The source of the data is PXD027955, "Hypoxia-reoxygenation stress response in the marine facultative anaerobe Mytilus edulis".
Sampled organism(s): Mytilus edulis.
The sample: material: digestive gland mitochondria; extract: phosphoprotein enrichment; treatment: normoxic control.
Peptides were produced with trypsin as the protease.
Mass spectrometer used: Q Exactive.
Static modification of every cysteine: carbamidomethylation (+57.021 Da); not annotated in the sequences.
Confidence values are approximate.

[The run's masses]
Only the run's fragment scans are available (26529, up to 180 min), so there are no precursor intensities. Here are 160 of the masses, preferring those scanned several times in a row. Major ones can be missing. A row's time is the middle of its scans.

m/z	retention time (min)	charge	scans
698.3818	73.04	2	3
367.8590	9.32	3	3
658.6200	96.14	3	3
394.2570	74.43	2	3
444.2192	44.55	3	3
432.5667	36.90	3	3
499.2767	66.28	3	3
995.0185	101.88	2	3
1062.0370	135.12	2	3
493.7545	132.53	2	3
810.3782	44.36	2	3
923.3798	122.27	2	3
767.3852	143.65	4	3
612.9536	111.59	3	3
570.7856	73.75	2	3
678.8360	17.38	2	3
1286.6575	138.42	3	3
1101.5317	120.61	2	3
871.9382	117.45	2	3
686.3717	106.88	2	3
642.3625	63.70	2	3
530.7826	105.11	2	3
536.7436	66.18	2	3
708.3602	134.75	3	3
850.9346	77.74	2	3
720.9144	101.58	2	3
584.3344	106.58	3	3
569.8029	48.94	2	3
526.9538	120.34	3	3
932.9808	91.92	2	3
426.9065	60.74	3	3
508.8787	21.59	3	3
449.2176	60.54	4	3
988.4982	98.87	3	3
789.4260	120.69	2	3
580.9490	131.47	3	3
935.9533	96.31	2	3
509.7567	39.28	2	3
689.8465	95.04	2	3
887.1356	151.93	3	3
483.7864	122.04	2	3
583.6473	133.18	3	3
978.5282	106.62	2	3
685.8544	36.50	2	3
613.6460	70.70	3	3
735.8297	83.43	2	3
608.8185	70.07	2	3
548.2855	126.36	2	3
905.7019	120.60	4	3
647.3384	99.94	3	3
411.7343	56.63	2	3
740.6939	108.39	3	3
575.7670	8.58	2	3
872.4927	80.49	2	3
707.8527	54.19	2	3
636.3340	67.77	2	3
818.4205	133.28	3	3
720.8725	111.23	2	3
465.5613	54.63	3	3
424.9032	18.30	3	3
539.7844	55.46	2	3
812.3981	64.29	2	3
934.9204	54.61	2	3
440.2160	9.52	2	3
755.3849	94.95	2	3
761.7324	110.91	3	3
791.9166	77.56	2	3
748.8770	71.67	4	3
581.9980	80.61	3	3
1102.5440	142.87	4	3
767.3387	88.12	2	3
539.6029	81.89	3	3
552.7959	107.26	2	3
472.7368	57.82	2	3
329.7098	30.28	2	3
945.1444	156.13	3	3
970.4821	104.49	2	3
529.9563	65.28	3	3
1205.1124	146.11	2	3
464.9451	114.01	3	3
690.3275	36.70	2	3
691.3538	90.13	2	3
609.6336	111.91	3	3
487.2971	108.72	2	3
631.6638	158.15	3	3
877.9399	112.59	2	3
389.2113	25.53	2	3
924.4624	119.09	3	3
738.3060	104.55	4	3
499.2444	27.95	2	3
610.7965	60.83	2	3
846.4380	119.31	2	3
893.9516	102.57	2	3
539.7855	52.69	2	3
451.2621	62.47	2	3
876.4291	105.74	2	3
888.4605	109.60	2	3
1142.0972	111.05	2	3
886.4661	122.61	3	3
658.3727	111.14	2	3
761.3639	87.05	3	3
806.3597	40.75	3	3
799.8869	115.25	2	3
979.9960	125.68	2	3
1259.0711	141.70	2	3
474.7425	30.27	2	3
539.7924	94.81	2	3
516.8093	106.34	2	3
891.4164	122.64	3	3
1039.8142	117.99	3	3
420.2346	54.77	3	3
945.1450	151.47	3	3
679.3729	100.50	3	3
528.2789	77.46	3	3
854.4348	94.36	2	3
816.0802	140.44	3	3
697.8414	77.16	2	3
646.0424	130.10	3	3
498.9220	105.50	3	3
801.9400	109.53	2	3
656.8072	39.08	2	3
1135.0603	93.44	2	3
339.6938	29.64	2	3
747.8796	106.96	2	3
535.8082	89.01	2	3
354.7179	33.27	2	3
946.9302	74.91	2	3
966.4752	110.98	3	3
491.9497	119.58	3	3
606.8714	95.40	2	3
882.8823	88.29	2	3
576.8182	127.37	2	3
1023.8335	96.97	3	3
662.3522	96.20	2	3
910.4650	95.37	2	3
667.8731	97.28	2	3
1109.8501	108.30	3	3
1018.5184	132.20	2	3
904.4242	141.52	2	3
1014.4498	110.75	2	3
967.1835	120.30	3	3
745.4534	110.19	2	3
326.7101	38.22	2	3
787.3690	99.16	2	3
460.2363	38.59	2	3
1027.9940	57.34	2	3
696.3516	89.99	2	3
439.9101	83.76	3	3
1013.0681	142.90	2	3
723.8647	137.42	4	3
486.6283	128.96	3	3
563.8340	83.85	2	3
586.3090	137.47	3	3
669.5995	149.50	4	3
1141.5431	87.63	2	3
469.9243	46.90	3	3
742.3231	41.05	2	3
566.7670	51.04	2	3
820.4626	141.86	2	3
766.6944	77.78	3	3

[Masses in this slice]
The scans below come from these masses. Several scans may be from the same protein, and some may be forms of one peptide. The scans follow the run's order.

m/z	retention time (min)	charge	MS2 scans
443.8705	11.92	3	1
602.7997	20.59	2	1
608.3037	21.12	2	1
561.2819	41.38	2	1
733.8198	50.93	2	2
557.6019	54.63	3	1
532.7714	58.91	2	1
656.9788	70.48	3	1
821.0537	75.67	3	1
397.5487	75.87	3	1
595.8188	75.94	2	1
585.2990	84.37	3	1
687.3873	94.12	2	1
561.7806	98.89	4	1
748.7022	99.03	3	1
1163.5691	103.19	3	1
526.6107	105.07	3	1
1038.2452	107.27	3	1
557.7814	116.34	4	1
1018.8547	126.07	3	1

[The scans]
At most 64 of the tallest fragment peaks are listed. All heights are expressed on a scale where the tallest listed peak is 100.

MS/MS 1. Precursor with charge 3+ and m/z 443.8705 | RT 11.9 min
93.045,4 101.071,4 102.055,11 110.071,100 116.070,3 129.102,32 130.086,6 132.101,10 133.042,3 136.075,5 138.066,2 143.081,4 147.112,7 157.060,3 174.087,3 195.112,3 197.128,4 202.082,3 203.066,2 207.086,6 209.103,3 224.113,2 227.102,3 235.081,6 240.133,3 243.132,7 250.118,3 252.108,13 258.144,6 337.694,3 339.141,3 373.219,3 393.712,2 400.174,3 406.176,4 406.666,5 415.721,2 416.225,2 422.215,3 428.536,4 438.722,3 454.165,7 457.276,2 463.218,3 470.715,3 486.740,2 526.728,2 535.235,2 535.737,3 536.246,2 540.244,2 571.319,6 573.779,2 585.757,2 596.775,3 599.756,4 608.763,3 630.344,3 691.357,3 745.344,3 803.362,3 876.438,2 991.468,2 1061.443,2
Interpretation: HNSDSDRKEEL
Reliability: secure, 99%
Other contenders: none close
Marked peaks: 110.071 immonium H, 252.108 b2, 102.055 immonium E, 132.101 y1, 243.132 y2-H2O, 454.165 b4, 235.081 b2-NH3, 258.144 KE internal, 406.666 b7++, 599.756 b10++, 438.722 y7++, 339.141 b3, 470.715 b8++, 202.082 NS internal, 596.775 y10++, 174.087 NS-CO internal, 240.133 KE-H2O internal, 535.737 b9++ M+1, 337.694 y5++, 203.066 SD internal, 991.468 y8, 876.438 y7, 535.235 b9++, 224.113 a2

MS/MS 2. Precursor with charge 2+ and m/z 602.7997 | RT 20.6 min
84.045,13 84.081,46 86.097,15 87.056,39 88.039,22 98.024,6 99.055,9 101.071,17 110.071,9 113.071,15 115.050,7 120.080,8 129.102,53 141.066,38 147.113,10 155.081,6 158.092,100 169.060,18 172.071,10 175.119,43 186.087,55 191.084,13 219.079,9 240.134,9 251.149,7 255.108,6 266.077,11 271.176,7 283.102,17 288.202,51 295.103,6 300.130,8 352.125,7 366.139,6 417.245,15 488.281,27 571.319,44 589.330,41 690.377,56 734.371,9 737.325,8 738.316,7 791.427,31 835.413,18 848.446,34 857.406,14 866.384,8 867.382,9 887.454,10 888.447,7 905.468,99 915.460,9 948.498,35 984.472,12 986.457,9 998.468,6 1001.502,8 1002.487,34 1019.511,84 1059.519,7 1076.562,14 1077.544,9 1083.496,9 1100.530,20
Interpretation: NANGGTTTAELR
Reliability: secure, 99%
Other contenders: none close
Marked peaks: 158.092 a2, 905.468 y9, 1019.511 y10, 690.377 y6, 186.087 b2, 288.202 y2, 571.319 y5-H2O, 175.119 y1, 589.330 y5, 87.056 a1, 848.446 y8, 1002.487 y10-NH3, 791.427 y7, 488.281 y4, 169.060 b2-NH3, 283.102 b3-NH3, 417.245 y3, 86.097 immonium L/I, 84.045 immonium E-H2O, 172.071 NG internal, 887.454 y9-H2O, 300.130 b3, 1001.502 y10-H2O, 115.050 GG internal, 888.447 y9-NH3, 271.176 y2-NH3
Likely interfering peptide: KQLTSEETIR (2+, m/z 602.83): 734.371 y6, 835.413 y7, 948.498 y8, 1076.562 y9

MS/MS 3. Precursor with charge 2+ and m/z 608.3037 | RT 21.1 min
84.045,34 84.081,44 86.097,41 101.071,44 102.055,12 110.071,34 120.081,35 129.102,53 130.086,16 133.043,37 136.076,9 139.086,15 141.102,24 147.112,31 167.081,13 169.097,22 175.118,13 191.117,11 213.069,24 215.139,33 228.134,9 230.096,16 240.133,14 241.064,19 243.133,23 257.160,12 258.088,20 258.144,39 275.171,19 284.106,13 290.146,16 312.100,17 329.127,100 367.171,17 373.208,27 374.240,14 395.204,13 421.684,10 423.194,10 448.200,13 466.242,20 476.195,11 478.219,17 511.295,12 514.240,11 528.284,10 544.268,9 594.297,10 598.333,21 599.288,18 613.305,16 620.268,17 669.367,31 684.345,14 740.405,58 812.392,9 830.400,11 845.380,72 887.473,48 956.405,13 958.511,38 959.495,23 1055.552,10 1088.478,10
Interpretation: CPAFAASHVQK
Reliability: probable, 90%
Other contenders: none close
Marked peaks: 329.127 b3, 740.405 y7, 129.102 y1-H2O, 887.473 y8, 84.081 immonium K-NH3, 101.071 immonium Q, 258.144 y2-NH3, 958.511 y9, 133.043 a1, 120.081 immonium F, 84.045 immonium Q-NH3, 110.071 immonium H, 147.112 y1, 669.367 y6, 141.102 PA-CO internal, 169.097 PA internal, 598.333 y5, 258.088 b2, 275.171 y2, 599.288 precursor-H2O++, 367.171 AASH internal, 230.096 a2, 130.086 y1-NH3, 374.240 y3, 448.200 a4, 395.204 ASHV internal, 257.160 y2-H2O, 511.295 y4, 476.195 b4, 528.284 y10++, 421.684 b8++, 1055.552 y10, 228.134 VQ internal

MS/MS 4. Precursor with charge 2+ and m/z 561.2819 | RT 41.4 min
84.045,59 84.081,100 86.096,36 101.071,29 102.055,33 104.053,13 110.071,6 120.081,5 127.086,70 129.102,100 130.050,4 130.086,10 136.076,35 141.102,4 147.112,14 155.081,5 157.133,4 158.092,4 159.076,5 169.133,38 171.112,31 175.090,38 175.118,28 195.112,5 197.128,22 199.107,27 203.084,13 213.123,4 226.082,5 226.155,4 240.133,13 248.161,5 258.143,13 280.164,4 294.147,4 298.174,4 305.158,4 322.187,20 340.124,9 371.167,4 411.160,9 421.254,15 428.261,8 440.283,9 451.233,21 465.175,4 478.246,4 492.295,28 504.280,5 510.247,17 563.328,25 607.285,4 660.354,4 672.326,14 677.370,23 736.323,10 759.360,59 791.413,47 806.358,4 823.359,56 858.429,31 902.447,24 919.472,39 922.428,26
Interpretation: AMQNNAAVFR
Reliability: secure, 99%
Other contenders: none close
Marked peaks: 84.045 immonium Q-NH3, 791.413 y7, 919.472 y8, 175.090 a2, 101.071 immonium Q, 492.295 y4, 175.118 y1, 563.328 y5, 902.447 y8-NH3, 677.370 y6, 322.187 y2, 421.254 y3, 203.084 b2, 104.053 immonium M, 120.081 immonium F, 371.167 NNAA internal, 158.092 y1-NH3, 305.158 y2-NH3

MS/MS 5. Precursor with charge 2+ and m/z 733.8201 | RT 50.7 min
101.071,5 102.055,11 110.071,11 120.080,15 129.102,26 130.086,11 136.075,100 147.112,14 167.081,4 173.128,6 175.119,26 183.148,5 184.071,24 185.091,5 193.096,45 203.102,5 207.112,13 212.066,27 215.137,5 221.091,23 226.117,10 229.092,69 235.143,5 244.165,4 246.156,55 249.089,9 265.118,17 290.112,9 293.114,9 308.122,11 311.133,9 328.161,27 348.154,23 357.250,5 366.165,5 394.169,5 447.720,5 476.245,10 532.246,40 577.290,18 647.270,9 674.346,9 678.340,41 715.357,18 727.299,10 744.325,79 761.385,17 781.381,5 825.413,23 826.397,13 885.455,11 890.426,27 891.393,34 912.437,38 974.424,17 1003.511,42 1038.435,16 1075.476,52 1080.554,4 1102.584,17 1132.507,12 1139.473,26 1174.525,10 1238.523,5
Interpretation: NNVTM[Oxidation]FPDNGDAR
Reliability: secure, 99%
Other contenders: none close
Marked peaks: 744.325 y7, 229.092 b2, 246.156 y2, 1075.476 y10-CH4SO, 532.246 y5, 891.393 y8, 328.161 b3, 212.066 b2-NH3, 175.119 y1, 1139.473 y10, 974.424 y9-CH4SO, 1038.435 y9, 120.080 immonium F, 727.299 y7-NH3, 647.270 y6, 311.133 b3-NH3

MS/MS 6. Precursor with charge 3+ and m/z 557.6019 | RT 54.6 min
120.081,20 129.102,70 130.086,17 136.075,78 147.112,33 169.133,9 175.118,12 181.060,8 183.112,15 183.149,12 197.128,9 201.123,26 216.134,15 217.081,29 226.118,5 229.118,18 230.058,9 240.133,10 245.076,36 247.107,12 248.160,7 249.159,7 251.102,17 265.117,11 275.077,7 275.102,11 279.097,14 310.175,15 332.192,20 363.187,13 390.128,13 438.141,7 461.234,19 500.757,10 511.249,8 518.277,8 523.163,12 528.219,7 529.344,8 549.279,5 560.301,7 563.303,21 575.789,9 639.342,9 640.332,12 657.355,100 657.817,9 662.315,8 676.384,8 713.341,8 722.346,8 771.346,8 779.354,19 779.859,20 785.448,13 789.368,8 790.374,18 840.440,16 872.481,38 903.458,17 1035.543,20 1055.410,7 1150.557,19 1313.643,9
Interpretation: IDEYDYSKPVEGQK
Reliability: secure, 99%
Other contenders: none close
Marked peaks: 657.355 y6, 136.075 immonium Y, 129.102 y1-H2O, 872.481 y8, 245.076 DE internal, 147.112 y1, 217.081 DE-CO internal, 201.123 a2, 779.859 y13++ M+1, 1035.543 y9, 332.192 y3, 461.234 y4, 779.354 y13++, 229.118 b2, 130.086 y1-NH3, 251.102 YS internal, 216.134 SK internal, 279.097 YD internal, 785.448 y7, 523.163 DEYD internal, 640.332 y6-NH3, 575.789 y10++, 639.342 y6-H2O, 197.128 PV internal, 1313.643 y11, 169.133 PV-CO internal, 511.249 PVEGQ internal, 518.277 y9++, 560.301 y5

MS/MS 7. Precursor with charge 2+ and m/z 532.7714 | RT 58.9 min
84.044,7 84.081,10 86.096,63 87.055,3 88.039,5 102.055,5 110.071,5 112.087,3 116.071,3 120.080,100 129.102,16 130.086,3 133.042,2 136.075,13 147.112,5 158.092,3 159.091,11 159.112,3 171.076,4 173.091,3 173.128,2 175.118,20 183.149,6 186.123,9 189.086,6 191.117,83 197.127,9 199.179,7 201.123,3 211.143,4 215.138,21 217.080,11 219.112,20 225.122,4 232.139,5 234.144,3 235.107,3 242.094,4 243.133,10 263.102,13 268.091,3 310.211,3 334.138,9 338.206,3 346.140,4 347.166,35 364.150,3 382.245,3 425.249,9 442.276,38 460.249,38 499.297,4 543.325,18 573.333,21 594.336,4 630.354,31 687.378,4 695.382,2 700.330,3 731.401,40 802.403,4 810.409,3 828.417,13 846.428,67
Interpretation: AFDTSTPIGR
Reliability: secure, 99%
Other contenders: none close
Marked peaks: 120.080 immonium F, 191.117 a2, 846.428 y8, 86.096 immonium L/I, 731.401 y7, 442.276 y4, 630.354 y6, 175.118 y1, 219.112 b2, 543.325 y5, 828.417 y8-H2O, 263.102 FD internal, 217.080 DT internal, 334.138 b3, 425.249 y4-NH3, 183.149 PI-CO internal, 189.086 TS internal, 232.139 y2, 88.039 immonium D, 171.076 TS-H2O internal, 211.143 PI internal, 346.140 FDT-H2O internal, 112.087 immonium R-NH3, 235.107 FD-CO internal, 158.092 y1-NH3, 364.150 FDT internal

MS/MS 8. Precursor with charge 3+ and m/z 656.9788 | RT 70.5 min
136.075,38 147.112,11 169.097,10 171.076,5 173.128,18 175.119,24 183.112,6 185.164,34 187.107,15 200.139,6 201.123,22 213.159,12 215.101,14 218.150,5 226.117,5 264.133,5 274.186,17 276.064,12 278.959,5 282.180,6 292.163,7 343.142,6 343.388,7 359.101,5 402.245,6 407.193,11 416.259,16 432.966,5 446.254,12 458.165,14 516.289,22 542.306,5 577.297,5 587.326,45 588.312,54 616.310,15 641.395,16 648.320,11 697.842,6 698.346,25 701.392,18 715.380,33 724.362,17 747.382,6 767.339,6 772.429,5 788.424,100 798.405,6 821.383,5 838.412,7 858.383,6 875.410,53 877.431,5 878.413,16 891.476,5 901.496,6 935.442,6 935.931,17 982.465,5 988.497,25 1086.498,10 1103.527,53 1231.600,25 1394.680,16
Interpretation: VDCTVYKDICQANQVR
Reliability: secure, 99%
Other contenders: none close
Marked peaks: 1103.527 y9, 875.410 y7, 587.326 y5, 136.075 immonium Y, 715.380 y6, 698.346 y6-NH3, 1231.600 y10, 988.497 y8, 175.119 y1, 516.289 y4, 201.123 TV internal, 173.128 TV-CO internal, 274.186 y2, 1394.680 y11, 187.107 a2, 616.310 y10++, 215.101 b2, 458.165 b4-H2O, 276.064 DC internal, 407.193 YKD internal, 1086.498 y9-NH3, 292.163 YK internal, 183.112 TV-H2O internal, 697.842 y11++, 935.442 y15++, 402.245 y3, 858.383 y7-NH3, 747.382 y12++

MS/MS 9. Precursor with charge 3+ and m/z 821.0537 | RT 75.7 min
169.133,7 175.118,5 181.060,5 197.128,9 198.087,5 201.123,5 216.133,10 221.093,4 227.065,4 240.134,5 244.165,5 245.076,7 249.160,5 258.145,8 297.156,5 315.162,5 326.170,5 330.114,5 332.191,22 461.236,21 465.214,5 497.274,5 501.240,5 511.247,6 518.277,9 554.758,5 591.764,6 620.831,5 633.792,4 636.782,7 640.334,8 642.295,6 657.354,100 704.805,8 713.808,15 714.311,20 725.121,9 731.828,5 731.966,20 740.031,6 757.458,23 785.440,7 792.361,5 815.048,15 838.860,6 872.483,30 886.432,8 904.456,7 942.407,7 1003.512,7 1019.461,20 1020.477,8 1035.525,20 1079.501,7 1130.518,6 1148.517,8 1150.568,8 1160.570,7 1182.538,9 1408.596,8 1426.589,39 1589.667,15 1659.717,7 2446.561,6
Relative to scan 6, this peptide measures about 790.36 Da heavier. Recurring here: that scan's y3, y4, y6, y7, y8 and y9++. Shifted by that mass: scan 6's b2 to 1019.461 (b8 here).
Interpretation: EDFKDRIDEYDYSKPVEGQK
Reliability: secure, 99%
Other contenders: none close
Marked peaks: 657.354 y6, 1426.589 b11, 872.483 y8, 332.191 y3, 461.236 y4, 1035.525 y17++, 714.311 b11++ M+1, 1019.461 b8, 815.048 precursor-H2O+++, 713.808 b11++, 1589.667 b12, 216.133 SK internal, 197.128 PV internal, 518.277 y9++, 704.805 b11-H2O++, 1408.596 b11-H2O, 1150.568 y10, 258.145 y2-NH3, 886.432 b7-H2O, 1148.517 b9, 640.334 y6-NH3, 169.133 PV-CO internal, 245.076 b2, 904.456 b7, 785.440 y7, 1130.518 b9-H2O, 838.860 b13++, 511.247 PVEGQ internal, 326.170 PVE internal, 315.162 y3-NH3, 501.240 b8-H2O++, 227.065 b2-H2O

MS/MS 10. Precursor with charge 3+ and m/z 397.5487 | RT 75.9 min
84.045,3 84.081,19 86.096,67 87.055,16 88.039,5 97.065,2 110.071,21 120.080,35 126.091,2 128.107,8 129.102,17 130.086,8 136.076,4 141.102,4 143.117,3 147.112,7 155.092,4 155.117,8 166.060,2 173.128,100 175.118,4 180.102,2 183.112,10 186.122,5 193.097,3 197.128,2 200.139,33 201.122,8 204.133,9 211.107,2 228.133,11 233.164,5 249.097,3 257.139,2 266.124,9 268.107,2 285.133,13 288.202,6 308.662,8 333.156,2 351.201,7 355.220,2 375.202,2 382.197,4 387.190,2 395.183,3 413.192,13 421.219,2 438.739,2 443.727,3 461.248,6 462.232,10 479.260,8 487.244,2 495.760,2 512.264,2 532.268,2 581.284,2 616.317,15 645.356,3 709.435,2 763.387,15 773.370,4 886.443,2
Interpretation: SLNLFHQFGK
Reliability: secure, 99%
Other contenders: none close
Marked peaks: 173.128 a2, 86.096 immonium L/I, 120.080 immonium F, 200.139 LN-CO internal, 110.071 immonium H, 84.081 immonium K-NH3, 129.102 y1-H2O, 87.055 immonium N, 616.317 y5, 763.387 y6, 413.192 FHQ internal, 285.133 FH internal, 228.133 LN internal, 183.112 b2-H2O, 462.232 y4-NH3, 204.133 y2, 266.124 HQ internal, 308.662 y5++, 479.260 y4, 201.122 b2, 130.086 y1-NH3, 147.112 y1, 351.201 y3, 461.248 y4-H2O, 186.122 y2-H2O, 382.197 y6++, 84.045 immonium Q-NH3, 487.244 y8-NH3++, 257.139 FH-CO internal, 495.760 y8++, 375.202 NLF internal, 438.739 y7++, 333.156 QFG internal

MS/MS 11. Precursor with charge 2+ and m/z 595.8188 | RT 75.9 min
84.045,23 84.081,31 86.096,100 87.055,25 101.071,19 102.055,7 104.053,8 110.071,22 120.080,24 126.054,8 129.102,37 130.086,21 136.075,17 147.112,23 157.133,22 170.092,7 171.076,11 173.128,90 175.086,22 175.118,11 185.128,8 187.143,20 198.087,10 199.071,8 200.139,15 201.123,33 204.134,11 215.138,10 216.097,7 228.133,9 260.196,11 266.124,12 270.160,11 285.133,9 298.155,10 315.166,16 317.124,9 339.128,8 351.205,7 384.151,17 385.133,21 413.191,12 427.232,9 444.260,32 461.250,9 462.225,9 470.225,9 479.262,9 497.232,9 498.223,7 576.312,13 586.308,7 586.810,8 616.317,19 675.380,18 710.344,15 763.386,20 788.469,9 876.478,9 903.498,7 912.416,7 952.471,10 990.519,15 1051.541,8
Same neutral mass as scan 10, at another charge and at about the same time. Recurring here: scan 10's b2, y1, y2, y3, y4, y5 and y6.
Interpretation: SLNLFHQFGK
Reliability: secure, 99%
Other contenders: none close
Marked peaks: 86.096 immonium L/I, 173.128 a2, 129.102 y1-H2O, 201.123 b2, 84.081 immonium K-NH3, 87.055 immonium N, 120.080 immonium F, 84.045 immonium Q-NH3, 147.112 y1, 110.071 immonium H, 130.086 y1-NH3, 763.386 y6, 616.317 y5, 101.071 immonium Q, 315.166 b3, 990.519 y8, 200.139 LN-CO internal, 266.124 HQ internal, 413.191 FHQ internal, 204.134 y2, 285.133 FH internal, 479.262 y4, 461.250 y4-H2O, 228.133 LN internal, 876.478 y7, 586.810 precursor-H2O++, 351.205 y3

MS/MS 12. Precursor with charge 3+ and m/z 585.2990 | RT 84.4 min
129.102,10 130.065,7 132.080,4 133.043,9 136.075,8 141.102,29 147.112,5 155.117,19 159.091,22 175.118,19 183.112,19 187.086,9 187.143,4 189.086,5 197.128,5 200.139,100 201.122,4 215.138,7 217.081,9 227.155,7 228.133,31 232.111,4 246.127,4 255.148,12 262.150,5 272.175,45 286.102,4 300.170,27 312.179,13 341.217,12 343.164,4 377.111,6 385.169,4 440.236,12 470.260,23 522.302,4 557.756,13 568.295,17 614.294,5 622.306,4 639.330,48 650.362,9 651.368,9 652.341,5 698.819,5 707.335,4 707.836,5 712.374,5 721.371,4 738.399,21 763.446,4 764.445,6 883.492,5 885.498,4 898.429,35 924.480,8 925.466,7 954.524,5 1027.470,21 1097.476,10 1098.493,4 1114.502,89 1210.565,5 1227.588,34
Interpretation: NIIWISECVAQQHR
Reliability: secure, 99%
Other contenders: none close
Marked peaks: 200.139 a2, 1114.502 y9, 639.330 y5, 272.175 IW-CO internal, 898.429 y7, 1227.588 y10, 228.133 b2, 300.170 IW internal, 159.091 immonium W, 738.399 y6, 1027.470 y8, 183.112 IS-H2O internal, 175.118 y1, 568.295 y4, 557.756 y9++, 312.179 y2, 440.236 y3, 341.217 b3, 1097.476 y9-NH3, 133.043 immonium C(cam), 217.081 SE internal, 377.111 SEC internal, 698.819 y11-NH3++, 1210.565 y10-NH3, 189.086 SE-CO internal, 614.294 y10++, 707.836 y11++ M+1, 707.335 y11++, 201.122 IS internal, 622.306 y5-NH3, 721.371 y6-NH3

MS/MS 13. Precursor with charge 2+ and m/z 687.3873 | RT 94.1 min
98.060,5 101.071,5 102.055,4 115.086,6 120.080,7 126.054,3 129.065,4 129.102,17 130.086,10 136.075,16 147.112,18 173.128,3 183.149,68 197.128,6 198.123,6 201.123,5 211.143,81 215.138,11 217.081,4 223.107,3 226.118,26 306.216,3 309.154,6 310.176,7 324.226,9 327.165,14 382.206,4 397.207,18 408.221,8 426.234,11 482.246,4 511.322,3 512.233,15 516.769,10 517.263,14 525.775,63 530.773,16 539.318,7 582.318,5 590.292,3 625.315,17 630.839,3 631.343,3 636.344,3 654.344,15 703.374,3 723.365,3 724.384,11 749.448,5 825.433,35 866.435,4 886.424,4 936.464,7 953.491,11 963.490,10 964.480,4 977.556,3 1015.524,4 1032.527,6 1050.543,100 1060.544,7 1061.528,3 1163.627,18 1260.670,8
Interpretation: IPLPQTVIDSYK
Reliability: secure, 99%
Other contenders: none close
Marked peaks: 1050.543 y9, 211.143 b2, 183.149 a2, 525.775 y9++, 825.433 y7, 226.118 PQ internal, 147.112 y1, 397.207 y3, 1163.627 y10, 625.315 y5, 129.102 y1-H2O, 136.075 immonium Y, 512.233 y4, 654.344 PQTVID internal, 327.165 PQT internal, 517.263 y9-NH3++, 953.491 y8, 426.234 PQTV internal, 724.384 y6, 516.769 y9-H2O++, 130.086 y1-NH3, 324.226 b3, 1260.670 y11, 539.318 PQTVI internal, 310.176 y2, 936.464 y8-NH3, 1032.527 y9-H2O, 309.154 PQT-H2O internal, 198.123 PQ-CO internal, 582.318 y10++, 201.123 TV internal, 101.071 immonium Q, 749.448 b7, 173.128 TV-CO internal, 631.343 y11++ M+1, 306.216 b3-H2O, 977.556 b9, 630.839 y11++

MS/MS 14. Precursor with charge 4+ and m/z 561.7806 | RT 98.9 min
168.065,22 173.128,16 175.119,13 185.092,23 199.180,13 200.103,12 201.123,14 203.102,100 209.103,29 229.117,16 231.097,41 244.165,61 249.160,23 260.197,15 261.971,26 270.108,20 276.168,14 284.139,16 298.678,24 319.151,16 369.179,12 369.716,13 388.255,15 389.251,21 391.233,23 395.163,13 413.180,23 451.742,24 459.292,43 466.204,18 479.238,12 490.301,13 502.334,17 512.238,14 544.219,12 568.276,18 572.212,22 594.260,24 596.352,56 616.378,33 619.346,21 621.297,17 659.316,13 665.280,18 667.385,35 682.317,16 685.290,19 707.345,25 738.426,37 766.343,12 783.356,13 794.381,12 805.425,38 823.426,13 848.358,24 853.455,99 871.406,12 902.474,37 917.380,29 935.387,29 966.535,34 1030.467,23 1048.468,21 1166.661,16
Interpretation: TESEM[Oxidation]AHLYSLLDAAHAQLK
Reliability: secure, 99%
Other contenders: none close
Marked peaks: 203.102 a2, 853.455 y8, 596.352 y5, 459.292 y4, 231.097 b2, 738.426 y7, 667.385 y6, 966.535 y9, 298.678 y5++, 1166.661 y11, 388.255 y3, 260.197 y2, 369.716 y7++
Likely interfering peptide: KFEYNTPWEVFPK (3+, m/z 562.28): 244.165 y2, 391.233 y3, 490.301 y4, 568.276 b4, 619.346 y5, 682.317 b5, 805.425 y6, 902.474 y7

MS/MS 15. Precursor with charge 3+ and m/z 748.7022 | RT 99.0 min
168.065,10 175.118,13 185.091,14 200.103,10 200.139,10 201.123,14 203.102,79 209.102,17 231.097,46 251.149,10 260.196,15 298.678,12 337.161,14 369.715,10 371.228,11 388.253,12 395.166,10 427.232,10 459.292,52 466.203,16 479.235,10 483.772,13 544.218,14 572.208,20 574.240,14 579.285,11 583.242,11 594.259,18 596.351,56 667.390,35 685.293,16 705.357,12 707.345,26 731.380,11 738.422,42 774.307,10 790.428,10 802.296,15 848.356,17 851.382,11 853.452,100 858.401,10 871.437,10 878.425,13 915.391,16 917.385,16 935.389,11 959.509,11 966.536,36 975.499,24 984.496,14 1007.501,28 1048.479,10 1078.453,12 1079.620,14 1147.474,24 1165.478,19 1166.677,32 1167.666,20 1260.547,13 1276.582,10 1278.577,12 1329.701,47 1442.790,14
The same neutral mass as scan 14, at another charge and at about the same time. Shared peaks include that scan's y4, y5, y5++, y6, y7, y7++, y8 and y9.
Interpretation: TESEM[Oxidation]AHLYSLLDAAHAQLK
Reliability: secure, 99%
Other contenders: none close
Marked peaks: 853.452 y8, 203.102 a2, 596.351 y5, 459.292 y4, 1329.701 y12, 231.097 b2, 738.422 y7, 966.536 y9, 667.390 y6, 1007.501 y18++, 975.499 y18-CH4SO++, 1147.474 b10-H2O, 1165.478 b10, 209.102 AH internal, 915.391 b8, 802.296 b7, 260.196 y2, 201.123 SL internal, 337.161 HAQ internal, 1442.790 y13, 1079.620 y10, 574.240 b10-H2O++, 1260.547 b11-H2O, 483.772 y9++, 1078.453 b9, 388.253 y3, 1278.577 b11, 298.678 y5++, 851.382 b8-CH4SO, 583.242 b10++, 371.228 y3-NH3, 427.232 y8++, 200.103 AQ internal, 251.149 HL internal, 774.307 a7, 790.428 y14++, 369.715 y7++, 395.166 DAAH internal

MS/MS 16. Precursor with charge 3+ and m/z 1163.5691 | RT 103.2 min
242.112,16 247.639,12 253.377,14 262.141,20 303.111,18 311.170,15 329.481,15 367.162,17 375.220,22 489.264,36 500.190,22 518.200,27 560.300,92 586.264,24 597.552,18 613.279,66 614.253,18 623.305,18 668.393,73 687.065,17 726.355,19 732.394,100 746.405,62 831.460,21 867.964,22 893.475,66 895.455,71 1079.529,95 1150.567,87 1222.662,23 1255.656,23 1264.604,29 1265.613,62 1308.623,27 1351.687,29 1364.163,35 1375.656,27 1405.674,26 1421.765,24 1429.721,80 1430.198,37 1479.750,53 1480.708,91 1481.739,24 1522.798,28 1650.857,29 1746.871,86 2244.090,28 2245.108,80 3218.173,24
Interpretation: ACANTIIEENKPGETIGPISQN[Deamidated]AGEFSVANLDK
Reliability: uncertain, 45%
Other contenders: ACANTIIEEN[Deamidated]KPGETIGPISQNAGEFSVANLDK - outside chance, 25%; ACANTIIEENKPGETIGPISQ[Deamidated]NAGEFSVANLDK - outside chance, 5%
Marked peaks for the leading candidate: 1079.529 y10, 560.300 y5, 1480.708 y14, 1150.567 y11, 1429.721 y27++, 2245.108 y22, 893.475 y8, 613.279 b6-H2O, 746.405 y7, 1265.613 y12, 489.264 y4, 1364.163 y26-H2O++, 518.200 b5, 1375.656 y13-H2O, 1308.623 y25++, 500.190 b5-H2O, 375.220 y3, 262.141 y2, 726.355 b7-H2O, 614.253 b6-NH3, 303.111 b3

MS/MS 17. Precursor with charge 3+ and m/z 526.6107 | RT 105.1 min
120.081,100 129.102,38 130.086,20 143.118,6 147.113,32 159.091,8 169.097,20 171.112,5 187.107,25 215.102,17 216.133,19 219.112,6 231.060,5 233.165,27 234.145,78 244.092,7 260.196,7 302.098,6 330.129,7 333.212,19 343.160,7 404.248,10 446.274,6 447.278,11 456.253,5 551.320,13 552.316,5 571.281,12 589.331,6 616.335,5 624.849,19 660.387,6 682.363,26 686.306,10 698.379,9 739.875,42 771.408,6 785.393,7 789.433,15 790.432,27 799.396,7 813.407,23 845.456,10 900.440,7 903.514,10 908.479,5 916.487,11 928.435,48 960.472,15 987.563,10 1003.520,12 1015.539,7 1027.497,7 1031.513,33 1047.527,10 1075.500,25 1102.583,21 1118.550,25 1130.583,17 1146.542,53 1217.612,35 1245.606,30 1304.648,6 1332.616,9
Interpretation: VDDAIRDLEFAVSK
Reliability: secure, 99%
Other contenders: none close
Marked peaks: 120.081 immonium F, 234.145 y2, 739.875 y13++, 129.102 y1-H2O, 1217.612 a11, 147.113 y1, 1245.606 b11, 682.363 y12++, 187.107 a2, 130.086 y1-NH3, 624.849 y11++, 216.133 y2-H2O, 333.212 y3, 215.102 b2, 551.320 y5, 404.248 y4, 330.129 b3, 1027.497 b9, 302.098 DDA internal, 589.331 y10++, 143.118 AV-CO internal, 219.112 FA internal, 231.060 DD internal, 456.253 DAIR internal, 908.479 y8, 171.112 AV internal, 616.335 y11-NH3++

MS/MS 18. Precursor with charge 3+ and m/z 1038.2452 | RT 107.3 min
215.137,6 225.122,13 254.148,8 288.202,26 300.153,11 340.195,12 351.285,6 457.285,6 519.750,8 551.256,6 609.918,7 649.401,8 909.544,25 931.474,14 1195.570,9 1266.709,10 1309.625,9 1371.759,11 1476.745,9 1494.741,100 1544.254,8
Interpretation: ELGAPIPNKPLVFLKPTTTYITEGQDIR with an M+1 precursor
Reliability: uncertain, 45%
Other contenders: ELGAPIPN[Deamidated]KPLVFLKPTTTYITEGQDIR - outside chance, 15%
Marked peaks for the leading candidate: 1494.741 y13, 288.202 y2, 931.474 y8, 225.122 b2-H2O, 340.195 PNK internal, 300.153 b3, 1476.745 y13-H2O, 649.401 PNKPLV internal, 215.137 a2

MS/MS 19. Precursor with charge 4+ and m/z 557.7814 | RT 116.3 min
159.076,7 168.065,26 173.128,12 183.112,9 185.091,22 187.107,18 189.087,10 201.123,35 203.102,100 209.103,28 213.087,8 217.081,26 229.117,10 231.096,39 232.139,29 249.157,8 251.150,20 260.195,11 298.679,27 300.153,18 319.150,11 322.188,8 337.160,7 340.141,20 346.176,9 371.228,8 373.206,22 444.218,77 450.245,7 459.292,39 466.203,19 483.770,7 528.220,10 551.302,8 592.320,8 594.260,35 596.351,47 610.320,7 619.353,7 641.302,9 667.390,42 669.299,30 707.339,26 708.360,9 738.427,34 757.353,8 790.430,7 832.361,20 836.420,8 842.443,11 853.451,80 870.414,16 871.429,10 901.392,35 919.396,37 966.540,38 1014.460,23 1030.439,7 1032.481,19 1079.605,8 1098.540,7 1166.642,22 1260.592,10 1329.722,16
Relative to scan 15, this peptide measures about 15.99 Da lighter. Recurring here: that scan's y6, y7, y8, y9, y9++, y10, y12 and y14++.
Interpretation: TESEMAHLYSLLDAAHAQLK
Reliability: secure, 99%
Other contenders: none close
Marked peaks: 203.102 a2, 853.451 y8, 596.351 y5, 667.390 y6, 231.096 b2, 459.292 y4, 966.540 y9, 201.123 SL internal, 738.427 y7, 209.103 AH internal, 298.679 y5++, 217.081 ES internal, 1166.642 y11, 340.141 MAH internal, 251.150 HL internal, 1032.481 b19-H2O++, 300.153 LDA internal, 1329.722 y12, 173.128 SL-CO internal, 260.195 y2, 229.117 LD internal, 189.087 ES-CO internal, 183.112 SL-H2O internal, 371.228 y3-NH3, 213.087 b2-H2O, 836.420 y8-NH3, 1079.605 y10, 322.188 AHL internal, 483.770 y9++, 450.245 HAQL internal, 790.430 y14++, 337.160 HAQ internal

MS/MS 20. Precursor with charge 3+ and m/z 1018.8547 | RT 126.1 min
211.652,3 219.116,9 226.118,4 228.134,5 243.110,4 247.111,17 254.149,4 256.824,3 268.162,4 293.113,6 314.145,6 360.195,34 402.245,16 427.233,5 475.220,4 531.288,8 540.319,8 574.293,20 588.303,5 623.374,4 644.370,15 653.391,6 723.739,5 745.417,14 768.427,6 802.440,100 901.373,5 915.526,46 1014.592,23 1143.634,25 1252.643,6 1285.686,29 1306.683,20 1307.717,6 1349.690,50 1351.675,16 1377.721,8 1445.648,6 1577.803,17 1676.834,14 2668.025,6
Interpretation: IINQAIDVDNKCEYAYEVLGTLEVQR with an M+1 precursor
Reliability: probable, 85%
Other contenders: none close
Marked peaks: 802.440 y7, 915.526 y8, 1143.634 y10, 1014.592 y9, 1306.683 y11, 402.245 y3, 644.370 y5, 745.417 y6, 531.288 y4, 540.319 b5, 1377.721 y12, 314.145 NQA internal, 293.113 EY internal, 768.427 b7, 653.391 b6, 228.134 IN internal, 243.110 NQ internal

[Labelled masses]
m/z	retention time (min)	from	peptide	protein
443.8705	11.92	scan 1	HNSDSDRKEEL	TXNDC5 (A0A8S3VG93)
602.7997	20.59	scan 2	NANGGTTTAELR	Succinate dehydrogenase [ubiquinone] flavoprotein subunit, mitochondrial (A0A8S3TEG9)
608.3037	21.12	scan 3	CPAFAASHVQK	TOM70 (A0A8S3U2T2)
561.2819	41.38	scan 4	AMQNNAAVFR	Succinate dehydrogenase [ubiquinone] flavoprotein subunit, mitochondrial (A0A8S3TEG9)
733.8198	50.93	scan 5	NNVTM[Oxidation]FPDNGDAR	TOM70 (A0A8S3U2T2)
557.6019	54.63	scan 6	IDEYDYSKPVEGQK	Succinate dehydrogenase [ubiquinone] flavoprotein subunit, mitochondrial (A0A8S3TEG9)
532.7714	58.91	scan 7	AFDTSTPIGR	oxaloacetate tautomerase (A0A8S3PNM3)
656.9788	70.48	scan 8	VDCTVYKDICQANQVR	TXNDC5 (A0A8S3VG93)
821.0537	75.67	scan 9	EDFKDRIDEYDYSKPVEGQK	Succinate dehydrogenase [ubiquinone] flavoprotein subunit, mitochondrial (A0A8S3TEG9)
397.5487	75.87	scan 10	SLNLFHQFGK	oxaloacetate tautomerase (A0A8S3PNM3)
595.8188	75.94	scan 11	SLNLFHQFGK	oxaloacetate tautomerase (A0A8S3PNM3)
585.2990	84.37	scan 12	NIIWISECVAQQHR	ATPeV0D (A0A8S3PWX2)
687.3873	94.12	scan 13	IPLPQTVIDSYK	TOM70 (A0A8S3U2T2)
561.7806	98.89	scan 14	TESEM[Oxidation]AHLYSLLDAAHAQLK	TOM70 (A0A8S3U2T2)
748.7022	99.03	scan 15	TESEM[Oxidation]AHLYSLLDAAHAQLK	TOM70 (A0A8S3U2T2)
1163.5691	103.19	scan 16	ACANTIIEENKPGETIGPISQN[Deamidated]AGEFSVANLDK (only a guess)	Succinate dehydrogenase [ubiquinone] flavoprotein subunit, mitochondrial (A0A8S3TEG9), if the peptide is right
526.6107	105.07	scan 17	VDDAIRDLEFAVSK	TOM70 (A0A8S3U2T2)
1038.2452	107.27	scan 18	ELGAPIPNKPLVFLKPTTTYITEGQDIR with an M+1 precursor (only a guess)	oxaloacetate tautomerase (A0A8S3PNM3), if the peptide is right
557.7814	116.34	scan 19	TESEMAHLYSLLDAAHAQLK	TOM70 (A0A8S3U2T2)
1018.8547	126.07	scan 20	IINQAIDVDNKCEYAYEVLGTLEVQR with an M+1 precursor	TOM70 (A0A8S3U2T2)

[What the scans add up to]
- Scans 1 and 8: 2 peptides of TXNDC5 (MEDL_68026, A0A8S3VG93). These scans cover residues 378-393 and 426-436 of its 436 residues.
- Scans 2, 4, 6 and 9: 4 peptides of Succinate dehydrogenase [ubiquinone] flavoprotein subunit, mitochondrial (MEDL_41764, A0A8S3TEG9). These scans cover residues 504-515, 521-530 and 598-617 of its 681 residues. Scan 16 may belong here too.
- Scans 3, 5, 13, 14, 15, 17, 19 and 20: 6 peptides of TOM70 (MEDL_47687, A0A8S3U2T2). These scans cover residues 213-237, 256-280, 334-359 and 378-397 of its 415 residues.
- Scans 7, 10 and 11: 2 peptides of oxaloacetate tautomerase (MEDL_638, A0A8S3PNM3). These scans cover residues 53-62 and 173-182 of its 271 residues. Scan 18 may belong here too.